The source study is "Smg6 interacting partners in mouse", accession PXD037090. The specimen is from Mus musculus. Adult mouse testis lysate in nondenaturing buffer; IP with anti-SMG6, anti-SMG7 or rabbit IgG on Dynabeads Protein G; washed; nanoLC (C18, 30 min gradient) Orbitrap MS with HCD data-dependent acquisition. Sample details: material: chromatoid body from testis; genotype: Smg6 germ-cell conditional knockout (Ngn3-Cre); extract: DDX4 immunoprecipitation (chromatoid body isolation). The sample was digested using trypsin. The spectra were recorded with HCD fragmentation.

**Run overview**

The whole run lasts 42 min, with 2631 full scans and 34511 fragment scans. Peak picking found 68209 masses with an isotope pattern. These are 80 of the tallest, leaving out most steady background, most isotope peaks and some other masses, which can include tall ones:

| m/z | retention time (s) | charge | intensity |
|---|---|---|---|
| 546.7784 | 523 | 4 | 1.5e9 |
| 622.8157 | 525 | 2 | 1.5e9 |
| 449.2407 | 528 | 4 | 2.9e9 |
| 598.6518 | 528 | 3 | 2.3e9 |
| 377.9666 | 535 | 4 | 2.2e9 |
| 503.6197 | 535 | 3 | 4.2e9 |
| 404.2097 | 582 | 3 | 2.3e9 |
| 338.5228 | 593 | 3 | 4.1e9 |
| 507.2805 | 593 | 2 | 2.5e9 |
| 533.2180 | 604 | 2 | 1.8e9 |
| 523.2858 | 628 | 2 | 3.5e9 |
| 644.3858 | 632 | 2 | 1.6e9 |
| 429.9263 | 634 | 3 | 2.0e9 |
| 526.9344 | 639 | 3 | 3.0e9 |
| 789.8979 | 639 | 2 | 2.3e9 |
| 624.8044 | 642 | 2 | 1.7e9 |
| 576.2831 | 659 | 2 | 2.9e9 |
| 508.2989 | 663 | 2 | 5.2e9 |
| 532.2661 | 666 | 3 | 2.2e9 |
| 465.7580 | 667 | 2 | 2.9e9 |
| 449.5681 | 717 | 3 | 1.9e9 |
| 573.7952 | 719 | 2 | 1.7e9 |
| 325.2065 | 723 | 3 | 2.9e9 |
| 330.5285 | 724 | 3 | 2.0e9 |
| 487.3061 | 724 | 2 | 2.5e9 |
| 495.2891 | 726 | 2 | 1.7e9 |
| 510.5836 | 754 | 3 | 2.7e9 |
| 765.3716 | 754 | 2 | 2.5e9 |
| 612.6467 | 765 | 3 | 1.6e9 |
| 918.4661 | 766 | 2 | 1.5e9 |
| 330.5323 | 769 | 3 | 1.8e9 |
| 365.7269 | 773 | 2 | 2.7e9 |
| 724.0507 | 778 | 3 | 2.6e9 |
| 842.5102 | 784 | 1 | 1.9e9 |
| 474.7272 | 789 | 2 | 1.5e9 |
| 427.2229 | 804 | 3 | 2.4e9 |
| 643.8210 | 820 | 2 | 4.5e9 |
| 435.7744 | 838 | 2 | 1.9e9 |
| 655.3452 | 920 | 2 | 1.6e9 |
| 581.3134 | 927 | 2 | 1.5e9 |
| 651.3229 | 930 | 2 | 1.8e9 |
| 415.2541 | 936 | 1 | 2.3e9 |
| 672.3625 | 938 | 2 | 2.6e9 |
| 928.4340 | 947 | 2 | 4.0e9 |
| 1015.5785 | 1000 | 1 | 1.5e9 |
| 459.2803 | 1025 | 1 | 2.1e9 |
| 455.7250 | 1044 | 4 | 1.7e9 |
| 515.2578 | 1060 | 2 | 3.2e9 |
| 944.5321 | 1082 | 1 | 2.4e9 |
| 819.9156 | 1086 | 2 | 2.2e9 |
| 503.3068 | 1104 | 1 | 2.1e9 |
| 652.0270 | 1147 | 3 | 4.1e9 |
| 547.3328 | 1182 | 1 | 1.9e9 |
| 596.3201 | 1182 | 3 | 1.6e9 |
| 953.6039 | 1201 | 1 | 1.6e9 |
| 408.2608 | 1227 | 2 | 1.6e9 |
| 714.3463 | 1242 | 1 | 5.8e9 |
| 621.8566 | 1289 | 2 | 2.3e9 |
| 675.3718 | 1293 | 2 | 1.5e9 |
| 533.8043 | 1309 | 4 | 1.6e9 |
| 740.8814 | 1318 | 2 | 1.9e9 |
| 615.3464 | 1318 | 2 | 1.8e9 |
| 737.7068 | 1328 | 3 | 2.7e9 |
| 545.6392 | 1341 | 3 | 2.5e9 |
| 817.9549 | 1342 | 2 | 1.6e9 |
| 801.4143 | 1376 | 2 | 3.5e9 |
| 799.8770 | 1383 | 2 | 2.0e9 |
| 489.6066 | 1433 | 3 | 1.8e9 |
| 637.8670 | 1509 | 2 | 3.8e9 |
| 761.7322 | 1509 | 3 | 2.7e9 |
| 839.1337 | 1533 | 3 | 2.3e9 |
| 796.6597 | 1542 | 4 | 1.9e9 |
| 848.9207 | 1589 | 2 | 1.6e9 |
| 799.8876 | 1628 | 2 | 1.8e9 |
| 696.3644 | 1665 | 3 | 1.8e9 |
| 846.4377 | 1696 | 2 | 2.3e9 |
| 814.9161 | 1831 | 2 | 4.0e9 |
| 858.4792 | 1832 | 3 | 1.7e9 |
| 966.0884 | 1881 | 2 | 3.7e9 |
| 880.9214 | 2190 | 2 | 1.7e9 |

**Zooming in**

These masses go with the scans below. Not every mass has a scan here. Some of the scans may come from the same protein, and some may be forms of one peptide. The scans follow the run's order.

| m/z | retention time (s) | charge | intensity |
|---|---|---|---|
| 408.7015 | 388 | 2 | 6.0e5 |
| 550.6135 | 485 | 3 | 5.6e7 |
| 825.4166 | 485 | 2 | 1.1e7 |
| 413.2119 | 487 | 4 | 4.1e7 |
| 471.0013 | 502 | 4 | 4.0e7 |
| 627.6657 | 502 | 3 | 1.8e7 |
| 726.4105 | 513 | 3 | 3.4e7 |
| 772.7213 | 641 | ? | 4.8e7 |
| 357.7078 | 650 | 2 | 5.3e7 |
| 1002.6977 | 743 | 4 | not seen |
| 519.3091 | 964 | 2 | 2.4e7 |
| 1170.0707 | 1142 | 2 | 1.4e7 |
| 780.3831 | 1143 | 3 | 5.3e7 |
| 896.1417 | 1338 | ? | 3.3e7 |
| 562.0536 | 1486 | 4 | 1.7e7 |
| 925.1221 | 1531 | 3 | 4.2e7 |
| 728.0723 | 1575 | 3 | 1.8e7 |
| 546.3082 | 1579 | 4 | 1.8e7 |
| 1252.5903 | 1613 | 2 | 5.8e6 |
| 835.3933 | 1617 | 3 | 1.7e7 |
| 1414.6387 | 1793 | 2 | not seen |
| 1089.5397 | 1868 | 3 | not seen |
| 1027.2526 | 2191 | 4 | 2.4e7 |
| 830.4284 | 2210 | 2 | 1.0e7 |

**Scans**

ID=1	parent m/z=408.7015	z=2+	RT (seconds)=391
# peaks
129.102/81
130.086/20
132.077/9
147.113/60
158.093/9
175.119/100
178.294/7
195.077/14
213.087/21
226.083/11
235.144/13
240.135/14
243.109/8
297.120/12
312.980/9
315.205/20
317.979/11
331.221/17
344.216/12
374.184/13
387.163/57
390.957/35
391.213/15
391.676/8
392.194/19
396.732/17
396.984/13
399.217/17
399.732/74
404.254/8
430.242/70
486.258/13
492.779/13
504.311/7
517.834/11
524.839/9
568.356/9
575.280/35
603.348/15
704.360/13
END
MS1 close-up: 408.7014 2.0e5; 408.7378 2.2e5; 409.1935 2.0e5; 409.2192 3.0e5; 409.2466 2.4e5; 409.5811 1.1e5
Best hit: RDDPASR, probability 65%; alternatively other, probability 35%
From: KH domain-containing, RNA-binding, signal transduction-associated protein 1 (Khdrbs1, Q60749), if the peptide is right
Assignments: 158.093 (y1-17), 175.119 (y1), 387.163 (b3), 430.242 (y4)

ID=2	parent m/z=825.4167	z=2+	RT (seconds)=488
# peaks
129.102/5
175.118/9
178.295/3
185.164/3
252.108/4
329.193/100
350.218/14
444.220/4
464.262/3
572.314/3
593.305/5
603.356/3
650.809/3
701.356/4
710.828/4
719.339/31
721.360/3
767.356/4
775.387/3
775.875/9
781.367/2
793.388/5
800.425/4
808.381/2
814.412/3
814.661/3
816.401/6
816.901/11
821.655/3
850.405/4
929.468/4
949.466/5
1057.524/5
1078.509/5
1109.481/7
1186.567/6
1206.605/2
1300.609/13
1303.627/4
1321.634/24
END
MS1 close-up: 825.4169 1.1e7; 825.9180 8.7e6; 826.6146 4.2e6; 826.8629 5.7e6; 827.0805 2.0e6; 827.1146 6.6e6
Best hit: VLHNEQEVEKDPGR, probability 99%
From: DNA ligase 3 (Lig3, P97386)
Assignments: 175.118 (y1), 185.164 (a2), 252.108 (internal HN), 329.193 (y3), 350.218 (b3), 444.220 (y4), 464.262 (b4), 572.314 (y5), 593.305 (b5), 650.809 (y11^2+), 701.356 (y6), 710.828 (y12-17^2+), 719.339 (y12^2+), 721.360 (b6), 775.875 (y13^2+), 800.425 (y7), 816.401 (precursor-18^2+), 816.901 (precursor-17^2+), 850.405 (b7), 929.468 (y8), 949.466 (b8), 1057.524 (y9), 1078.509 (b9), 1186.567 (y10), 1206.605 (b10), 1300.609 (y11), 1303.627 (b11-18), 1321.634 (b11)

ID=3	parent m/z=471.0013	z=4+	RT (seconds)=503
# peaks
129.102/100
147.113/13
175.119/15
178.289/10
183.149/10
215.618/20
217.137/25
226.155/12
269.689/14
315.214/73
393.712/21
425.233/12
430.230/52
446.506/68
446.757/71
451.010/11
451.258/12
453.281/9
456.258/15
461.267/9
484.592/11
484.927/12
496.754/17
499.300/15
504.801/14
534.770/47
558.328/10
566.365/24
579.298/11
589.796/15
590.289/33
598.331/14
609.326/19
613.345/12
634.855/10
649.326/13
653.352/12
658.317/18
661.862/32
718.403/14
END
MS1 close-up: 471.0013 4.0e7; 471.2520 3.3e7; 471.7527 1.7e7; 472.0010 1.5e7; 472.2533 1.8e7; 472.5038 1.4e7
Best hit: GGIKPIPKHS(ph)PMKPGEK, probability 85%; alternatively other, probability 15%
From: DNA ligase 3 (Lig3, P97386)
Assignments: 129.102 (y1-18), 147.113 (y1), 215.618 (y4^2+), 393.712 (y7^2+), 430.230 (y4), 446.506 (precursor-98^4+), 446.757 (precursor-98^4+ 13C), 453.281 (b5), 484.592 (b13^3+), 484.927 (b13^3+ 13C), 496.754 (y9-98^2+), 499.300 (b10-98^2+), 558.328 (y5), 566.365 (b6), 609.326 (y11-98^2+), 613.345 (b12-98^2+), 658.317 (y11^2+)

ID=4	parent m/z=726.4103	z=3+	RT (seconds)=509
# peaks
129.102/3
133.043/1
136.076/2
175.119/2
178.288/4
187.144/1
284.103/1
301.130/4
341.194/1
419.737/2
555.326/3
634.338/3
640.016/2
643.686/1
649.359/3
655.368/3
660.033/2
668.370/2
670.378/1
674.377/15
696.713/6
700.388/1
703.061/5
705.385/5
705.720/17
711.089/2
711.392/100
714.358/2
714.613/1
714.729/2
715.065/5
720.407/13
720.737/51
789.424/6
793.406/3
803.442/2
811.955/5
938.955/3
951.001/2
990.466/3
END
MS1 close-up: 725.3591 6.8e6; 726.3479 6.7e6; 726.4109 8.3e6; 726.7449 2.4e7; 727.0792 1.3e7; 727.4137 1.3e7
Best hit: LTPSRPSPLPHRPR(me2)GGGGGPR, probability 25%; alternatively LTPSRPSPLPHR(me2)PRGGGGGPR, probability 5%; alternatively other, probability 70%
Localization is not certain.
From: KH domain-containing, RNA-binding, signal transduction-associated protein 1 (Khdrbs1, Q60749), if the peptide is right
Assignments, taking the likeliest candidate: 175.119 (y1), 187.144 (a2), 341.194 (internal PSR), 419.737 (y9^2+), 555.326 (b5), 670.378 (b12^2+), 711.392 (y14-17^2+), 720.407 (precursor-18^3+), 720.737 (precursor-17^3+), 803.442 (y16-17^2+), 811.955 (y16^2+)

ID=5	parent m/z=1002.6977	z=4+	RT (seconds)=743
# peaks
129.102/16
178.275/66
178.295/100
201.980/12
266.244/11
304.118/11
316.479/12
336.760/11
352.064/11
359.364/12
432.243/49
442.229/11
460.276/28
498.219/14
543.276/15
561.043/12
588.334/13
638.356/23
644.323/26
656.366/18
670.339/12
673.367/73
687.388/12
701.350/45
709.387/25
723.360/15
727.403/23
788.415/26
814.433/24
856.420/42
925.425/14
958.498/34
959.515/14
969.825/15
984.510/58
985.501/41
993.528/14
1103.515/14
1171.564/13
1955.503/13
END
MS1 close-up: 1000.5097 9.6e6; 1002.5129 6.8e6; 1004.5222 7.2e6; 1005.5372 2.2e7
Best hit: unassigned

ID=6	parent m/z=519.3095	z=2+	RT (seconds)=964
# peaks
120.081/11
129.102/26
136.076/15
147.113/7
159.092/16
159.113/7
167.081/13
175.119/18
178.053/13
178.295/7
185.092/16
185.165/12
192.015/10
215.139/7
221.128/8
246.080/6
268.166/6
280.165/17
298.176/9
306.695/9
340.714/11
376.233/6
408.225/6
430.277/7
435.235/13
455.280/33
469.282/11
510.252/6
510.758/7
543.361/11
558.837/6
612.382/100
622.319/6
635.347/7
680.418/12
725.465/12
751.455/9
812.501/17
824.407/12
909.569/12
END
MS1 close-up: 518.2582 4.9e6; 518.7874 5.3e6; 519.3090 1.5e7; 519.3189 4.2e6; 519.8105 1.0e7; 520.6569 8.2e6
Best hit: GAPSLPAAVVR, probability 99%
From: Ras-associating and dilute domain-containing protein (Radil, Q69Z89)
Assignments: 175.119 (y1), 280.165 (internal PSL-18), 298.176 (internal PSL), 306.695 (y6^2+), 408.225 (b5-18), 455.280 (y9^2+), 612.382 (y6), 725.465 (y7), 812.501 (y8)

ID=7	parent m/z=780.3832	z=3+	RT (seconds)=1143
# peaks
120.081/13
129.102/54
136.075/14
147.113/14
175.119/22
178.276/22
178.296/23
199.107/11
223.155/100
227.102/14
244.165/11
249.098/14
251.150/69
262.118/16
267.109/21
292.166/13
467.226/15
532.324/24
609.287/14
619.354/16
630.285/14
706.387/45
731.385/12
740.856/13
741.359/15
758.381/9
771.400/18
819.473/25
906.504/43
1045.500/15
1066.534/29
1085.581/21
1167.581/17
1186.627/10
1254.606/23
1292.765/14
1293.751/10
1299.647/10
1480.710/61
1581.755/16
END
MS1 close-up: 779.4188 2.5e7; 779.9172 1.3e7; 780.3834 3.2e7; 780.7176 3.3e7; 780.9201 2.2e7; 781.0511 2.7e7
Best hit: HITDYKTPESTC(cam)SLSSPFLR, probability 99%
From: Proteasome assembly chaperone 1 (Psmg1, Q9JK23)
Assignments: 120.081 (immonium F), 136.075 (immonium Y), 175.119 (y1), 199.107 (internal TP), 223.155 (a2), 227.102 (internal PE), 251.150 (b2), 292.166 (internal YK), 467.226 (b4), 532.324 (y4), 619.354 (y5), 630.285 (b5), 706.387 (y6), 740.856 (y13^2+), 741.359 (b6-17), 758.381 (b6), 819.473 (y7), 906.504 (y8), 1066.534 (y9), 1167.581 (y10), 1254.606 (y11), 1480.710 (y13), 1581.755 (y14)

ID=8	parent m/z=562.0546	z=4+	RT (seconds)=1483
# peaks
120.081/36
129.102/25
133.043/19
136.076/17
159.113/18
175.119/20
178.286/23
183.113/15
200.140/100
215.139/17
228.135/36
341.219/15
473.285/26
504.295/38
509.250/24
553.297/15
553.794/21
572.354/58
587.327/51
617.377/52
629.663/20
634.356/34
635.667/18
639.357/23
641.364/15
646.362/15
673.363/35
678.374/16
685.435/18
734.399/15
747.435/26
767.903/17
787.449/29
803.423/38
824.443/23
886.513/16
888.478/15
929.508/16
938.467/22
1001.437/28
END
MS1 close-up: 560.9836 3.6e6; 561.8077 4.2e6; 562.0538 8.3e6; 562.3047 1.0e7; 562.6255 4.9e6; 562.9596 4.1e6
Best hit: NLIEQLEQDKGMVITETKR, probability 99%
From: Golgin subfamily A member 4 (Golga4, Q91VW5)
Assignments: 175.119 (y1), 200.140 (a2), 228.135 (b2), 341.219 (b3), 634.356 (y5), 635.667 (y16^3+), 639.357 (y11^2+), 673.363 (y17^3+), 747.435 (y6), 767.903 (y13^2+), 824.443 (y14^2+), 888.478 (y15^2+)

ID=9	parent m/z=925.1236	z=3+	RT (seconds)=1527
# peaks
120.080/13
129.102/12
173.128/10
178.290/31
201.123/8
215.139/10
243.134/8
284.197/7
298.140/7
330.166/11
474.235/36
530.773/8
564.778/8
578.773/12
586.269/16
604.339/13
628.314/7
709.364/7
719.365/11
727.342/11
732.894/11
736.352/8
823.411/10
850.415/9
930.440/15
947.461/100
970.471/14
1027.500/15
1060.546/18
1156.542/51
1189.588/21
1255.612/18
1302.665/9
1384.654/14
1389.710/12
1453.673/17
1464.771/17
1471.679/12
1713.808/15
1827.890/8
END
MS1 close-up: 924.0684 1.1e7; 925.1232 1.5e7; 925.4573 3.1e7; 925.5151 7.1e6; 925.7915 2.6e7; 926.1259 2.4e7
Best hit: IREYFGGFGEVESIELPMDNKTNK, probability 99%
From: Heterogeneous nuclear ribonucleoprotein D0 (Hnrnpd, Q60668)
Assignments: 120.080 (immonium F), 129.102 (y1-18), 173.128 (internal SI-28), 201.123 (internal SI), 215.139 (internal IE-28), 243.134 (internal IE), 330.166 (internal ESI), 474.235 (y8^2+), 530.773 (y9^2+), 578.773 (b10^2+), 586.269 (internal PMDNK), 604.339 (y5), 628.314 (b11^2+), 709.364 (b5), 719.365 (y6), 727.342 (b13-18^2+), 736.352 (b13^2+), 823.411 (b7), 850.415 (y7), 930.440 (y8-17), 947.461 (y8), 970.471 (b8), 1027.500 (b9), 1060.546 (y9), 1156.542 (b10), 1189.588 (y10), 1255.612 (b11), 1302.665 (y11), 1384.654 (b12), 1389.710 (y12), 1453.673 (b13-18), 1471.679 (b13), 1713.808 (b15)

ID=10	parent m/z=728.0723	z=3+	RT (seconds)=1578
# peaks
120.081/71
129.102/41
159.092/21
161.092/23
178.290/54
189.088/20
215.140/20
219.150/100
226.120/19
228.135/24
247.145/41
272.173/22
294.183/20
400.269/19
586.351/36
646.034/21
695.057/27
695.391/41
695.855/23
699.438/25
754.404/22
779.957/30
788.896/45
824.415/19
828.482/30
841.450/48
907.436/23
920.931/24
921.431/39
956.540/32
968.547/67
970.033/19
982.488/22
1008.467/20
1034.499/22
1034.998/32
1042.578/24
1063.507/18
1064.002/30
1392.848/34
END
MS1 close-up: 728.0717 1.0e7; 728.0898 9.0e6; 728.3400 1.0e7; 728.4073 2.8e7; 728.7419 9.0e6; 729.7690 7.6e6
Best hit: VFGDNEKPLLIQELWKPR, probability 90%
From: Ras-associating and dilute domain-containing protein (Radil, Q69Z89)
Assignments: 120.081 (immonium F), 159.092 (immonium W), 219.150 (a2), 247.145 (b2), 272.173 (y2), 400.269 (y3), 586.351 (y4), 646.034 (y16^3+), 695.057 (y17^3+), 695.391 (y17^3+ 13C), 699.438 (y5), 828.482 (y6), 956.540 (y7), 968.547 (y16^2+), 1392.848 (y11)

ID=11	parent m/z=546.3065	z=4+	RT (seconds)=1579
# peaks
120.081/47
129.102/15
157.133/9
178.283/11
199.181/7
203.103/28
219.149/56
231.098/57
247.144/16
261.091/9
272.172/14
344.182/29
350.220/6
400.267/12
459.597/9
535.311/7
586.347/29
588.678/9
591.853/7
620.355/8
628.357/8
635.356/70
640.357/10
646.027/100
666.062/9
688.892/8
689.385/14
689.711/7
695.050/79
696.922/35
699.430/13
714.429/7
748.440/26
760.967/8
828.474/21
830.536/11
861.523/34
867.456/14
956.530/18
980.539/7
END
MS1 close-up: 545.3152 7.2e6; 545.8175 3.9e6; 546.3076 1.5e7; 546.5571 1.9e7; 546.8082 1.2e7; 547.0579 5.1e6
The same neutral mass as scan 10, at another charge and at about the same time. Recurring here: scan 10's y2, y3, y4, y5, y6, y7, y16^3+ and y17^3+.
Best hit: VFGDNEKPLLIQELWKPR, probability 99%
From: Ras-associating and dilute domain-containing protein (Radil, Q69Z89)
Assignments: 120.081 (immonium F), 219.149 (a2), 247.144 (b2), 272.172 (y2), 350.220 (y5^2+), 400.267 (y3), 535.311 (y8^2+), 586.347 (y4), 588.678 (y14^3+), 591.853 (y9^2+), 646.027 (y16^3+), 695.050 (y17^3+), 696.922 (y11^2+), 699.430 (y5), 760.967 (y12^2+), 828.474 (y6), 956.530 (y7)

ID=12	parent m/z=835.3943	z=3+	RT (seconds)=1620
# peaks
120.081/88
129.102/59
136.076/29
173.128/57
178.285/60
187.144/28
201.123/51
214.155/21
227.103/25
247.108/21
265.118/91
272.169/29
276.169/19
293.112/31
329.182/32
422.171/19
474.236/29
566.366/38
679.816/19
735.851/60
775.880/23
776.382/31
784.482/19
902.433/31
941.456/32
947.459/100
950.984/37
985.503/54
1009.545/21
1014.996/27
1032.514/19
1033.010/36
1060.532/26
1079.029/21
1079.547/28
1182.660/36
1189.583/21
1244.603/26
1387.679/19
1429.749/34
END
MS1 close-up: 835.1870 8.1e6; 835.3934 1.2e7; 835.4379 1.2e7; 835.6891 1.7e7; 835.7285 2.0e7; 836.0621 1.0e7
Compared with scan 9, the neutral mass is about 269.19 Da lighter. Recurring here: scan 9's y8, y8^2+, y9 and y10.
Best hit: EYFGGFGEVESIELPMDNKTNK, probability 90%
From: Heterogeneous nuclear ribonucleoprotein D0 (Hnrnpd, Q60668)
Assignments: 120.081 (immonium F), 129.102 (y1-18), 136.076 (immonium Y), 265.118 (a2), 293.112 (b2), 422.171 (b3-18), 474.236 (y8^2+), 902.433 (y16^2+), 947.459 (y8), 1033.010 (y19^2+), 1060.532 (y9), 1189.583 (y10)

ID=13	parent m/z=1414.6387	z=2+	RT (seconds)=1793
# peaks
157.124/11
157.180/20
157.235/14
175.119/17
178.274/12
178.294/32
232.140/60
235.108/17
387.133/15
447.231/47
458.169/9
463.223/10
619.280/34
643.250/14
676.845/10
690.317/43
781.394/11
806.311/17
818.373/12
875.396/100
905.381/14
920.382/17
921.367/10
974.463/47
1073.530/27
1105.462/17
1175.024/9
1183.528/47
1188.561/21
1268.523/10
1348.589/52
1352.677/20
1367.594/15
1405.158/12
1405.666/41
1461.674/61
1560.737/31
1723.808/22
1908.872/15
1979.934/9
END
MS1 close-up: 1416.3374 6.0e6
Best hit: YALDPEC(cam)AGQYVLC(cam)DVVGQAGDSGQR, probability 99%
From: Ras-associating and dilute domain-containing protein (Radil, Q69Z89)
Assignments: 175.119 (y1), 235.108 (b2), 387.133 (internal PEC(cam)), 447.231 (y4), 458.169 (internal PEC(cam)A), 463.223 (b4), 619.280 (y6), 643.250 (internal PEC(cam)AGQ), 690.317 (y7), 818.373 (y8), 875.396 (y9), 920.382 (b8), 974.463 (y10), 1073.530 (y11), 1105.462 (b10), 1175.024 (y22-17^2+), 1183.528 (y22^2+), 1188.561 (y12), 1268.523 (b11), 1348.589 (y13), 1367.594 (b12), 1461.674 (y14), 1560.737 (y15), 1723.808 (y16), 1908.872 (y18), 1979.934 (y19)

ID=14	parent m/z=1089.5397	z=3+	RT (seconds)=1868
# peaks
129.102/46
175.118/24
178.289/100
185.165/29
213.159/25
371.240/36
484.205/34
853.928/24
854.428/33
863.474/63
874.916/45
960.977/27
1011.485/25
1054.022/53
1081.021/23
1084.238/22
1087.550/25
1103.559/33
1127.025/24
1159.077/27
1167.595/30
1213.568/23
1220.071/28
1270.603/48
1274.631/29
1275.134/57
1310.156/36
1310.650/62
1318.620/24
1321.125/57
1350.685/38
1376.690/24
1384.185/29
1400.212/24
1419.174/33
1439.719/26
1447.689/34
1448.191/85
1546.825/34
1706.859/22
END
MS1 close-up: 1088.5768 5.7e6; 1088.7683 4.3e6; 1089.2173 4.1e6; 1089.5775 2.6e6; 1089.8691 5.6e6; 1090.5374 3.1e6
Best hit: GLTDNFADVQVSVVDC(cam)PDLTKEPFTFPVR, probability 90%
From: Ester hydrolase C11orf54 homolog (Q91V76)
Assignments: 175.118 (y1), 371.240 (y3), 484.205 (b5-17), 853.928 (y14^2+), 854.428 (y14^2+ 13C), 863.474 (y7), 960.977 (y16^2+), 1054.022 (y18^2+), 1103.559 (y19^2+), 1159.077 (y20-17^2+), 1167.595 (y20^2+), 1274.631 (y22^2+), 1275.134 (y22^2+ 13C), 1310.156 (y23^2+), 1310.650 (y23^2+ 13C), 1546.825 (y13), 1706.859 (y14)

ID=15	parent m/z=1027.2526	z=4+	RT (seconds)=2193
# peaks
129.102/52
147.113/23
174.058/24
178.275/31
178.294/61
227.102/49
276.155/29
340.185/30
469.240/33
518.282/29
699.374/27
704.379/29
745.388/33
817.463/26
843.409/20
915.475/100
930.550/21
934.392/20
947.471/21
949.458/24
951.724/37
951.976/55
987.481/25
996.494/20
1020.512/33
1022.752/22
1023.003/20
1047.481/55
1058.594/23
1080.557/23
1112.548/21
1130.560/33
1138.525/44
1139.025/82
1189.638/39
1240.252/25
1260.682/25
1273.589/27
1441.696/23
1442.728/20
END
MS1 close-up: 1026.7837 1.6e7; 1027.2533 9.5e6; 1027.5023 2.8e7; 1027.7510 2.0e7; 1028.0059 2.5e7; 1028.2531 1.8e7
Best hit: (carb)-MEPENKYLPELMAEKDSLDPSFTHAMQLLSVEIEK, probability 35%; alternatively other, probability 65%
From: KH domain-containing, RNA-binding, signal transduction-associated protein 1 (Khdrbs1, Q60749), if the peptide is right
Assignments: 129.102 (y1-18), 147.113 (y1), 227.102 (internal EP), 276.155 (y2), 340.185 (internal LPE), 469.240 (internal PENK), 518.282 (y4), 699.374 (y12^2+), 704.379 (y6), 745.388 (internal PENKYL), 817.463 (y7), 915.475 (y16^2+), 930.550 (y8), 1020.512 (y18-18^2+), 1022.752 (precursor-18^4+), 1023.003 (precursor-17^4+), 1058.594 (y9), 1130.560 (y20^2+), 1139.025 (b19^2+), 1189.638 (y10), 1260.682 (y11)

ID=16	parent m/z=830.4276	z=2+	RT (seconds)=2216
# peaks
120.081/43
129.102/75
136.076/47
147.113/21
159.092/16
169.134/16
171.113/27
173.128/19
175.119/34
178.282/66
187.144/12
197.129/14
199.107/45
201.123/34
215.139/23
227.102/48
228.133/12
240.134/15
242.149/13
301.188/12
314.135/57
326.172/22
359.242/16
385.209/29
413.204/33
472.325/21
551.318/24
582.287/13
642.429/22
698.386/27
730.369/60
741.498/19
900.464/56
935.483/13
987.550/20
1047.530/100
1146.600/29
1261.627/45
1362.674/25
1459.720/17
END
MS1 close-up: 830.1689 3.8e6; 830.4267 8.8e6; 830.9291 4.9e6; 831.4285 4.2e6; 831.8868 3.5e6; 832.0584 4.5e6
Best hit: LSPTDVFCVFYQLK, probability 99%
From: Proteasome assembly chaperone 1 (Psmg1, Q9JK23)
Assignments: 120.081 (immonium F), 129.102 (y1-18), 136.076 (immonium Y), 147.113 (y1), 171.113 (internal PT-28), 173.128 (a2), 199.107 (internal PT), 201.123 (b2), 242.149 (internal QL), 314.135 (internal PTD), 413.204 (internal PTDV), 551.318 (y4), 698.386 (y5), 730.369 (y12^2+), 900.464 (y7), 1047.530 (y8), 1146.600 (y9), 1261.627 (y10), 1362.674 (y11), 1459.720 (y12)

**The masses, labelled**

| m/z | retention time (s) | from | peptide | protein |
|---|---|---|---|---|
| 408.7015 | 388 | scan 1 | RDDPASR (uncertain) | Khdrbs1, if the peptide is right |
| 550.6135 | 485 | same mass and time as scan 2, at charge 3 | VLHNEQEVEKDPGR | Lig3 |
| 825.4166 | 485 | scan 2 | VLHNEQEVEKDPGR | Lig3 |
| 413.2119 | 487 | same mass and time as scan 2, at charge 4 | VLHNEQEVEKDPGR | Lig3 |
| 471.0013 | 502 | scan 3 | GGIKPIPKHS(ph)PMKPGEK | Lig3 |
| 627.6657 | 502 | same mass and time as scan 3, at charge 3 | GGIKPIPKHS(ph)PMKPGEK | Lig3 |
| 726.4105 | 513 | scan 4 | LTPSRPSPLPHRPR(me2)GGGGGPR (only a guess) | Khdrbs1, if the peptide is right |
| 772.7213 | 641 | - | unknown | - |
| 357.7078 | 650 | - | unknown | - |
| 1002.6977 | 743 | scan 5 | unknown | - |
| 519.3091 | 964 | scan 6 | GAPSLPAAVVR | Radil |
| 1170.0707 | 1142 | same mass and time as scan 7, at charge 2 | HITDYKTPESTC(cam)SLSSPFLR | Psmg1 |
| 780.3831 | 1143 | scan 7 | HITDYKTPESTC(cam)SLSSPFLR | Psmg1 |
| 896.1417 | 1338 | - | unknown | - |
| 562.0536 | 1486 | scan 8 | NLIEQLEQDKGMVITETKR | Golga4 |
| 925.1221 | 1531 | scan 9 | IREYFGGFGEVESIELPMDNKTNK | Hnrnpd |
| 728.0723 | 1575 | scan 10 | VFGDNEKPLLIQELWKPR | Radil |
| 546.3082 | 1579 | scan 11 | VFGDNEKPLLIQELWKPR | Radil |
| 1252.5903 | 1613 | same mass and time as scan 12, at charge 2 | EYFGGFGEVESIELPMDNKTNK | Hnrnpd |
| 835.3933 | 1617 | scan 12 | EYFGGFGEVESIELPMDNKTNK | Hnrnpd |
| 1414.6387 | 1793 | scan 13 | YALDPEC(cam)AGQYVLC(cam)DVVGQAGDSGQR | Radil |
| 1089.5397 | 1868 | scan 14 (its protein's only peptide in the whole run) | GLTDNFADVQVSVVDC(cam)PDLTKEPFTFPVR | Ester hydrolase C11orf54 homolog (Q91V76) (rests on one peptide) |
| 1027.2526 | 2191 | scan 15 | (carb)-MEPENKYLPELMAEKDSLDPSFTHAMQLLSVEIEK (only a guess) | Khdrbs1, if the peptide is right |
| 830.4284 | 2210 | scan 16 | LSPTDVFCVFYQLK | Psmg1 |

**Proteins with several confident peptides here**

- Scans 2 and 3: 2 peptides of DNA ligase 3 (Lig3, P97386). These scans cover residues 459-472 and 897-913 of its 1015 residues.
- Scans 6, 10, 11 and 13: 3 peptides of Ras-associating and dilute domain-containing protein (Radil, Q69Z89). These scans cover residues 129-154, 162-179 and 419-429 of its 1099 residues.
- Scans 7 and 16: 2 peptides of Proteasome assembly chaperone 1 (Psmg1, Q9JK23). These scans cover residues 115-128 and 172-191 of its 289 residues.
- Scans 9 and 12: 2 peptides of Heterogeneous nuclear ribonucleoprotein D0 (Hnrnpd, Q60668). These scans cover residues 198-221 of its 355 residues.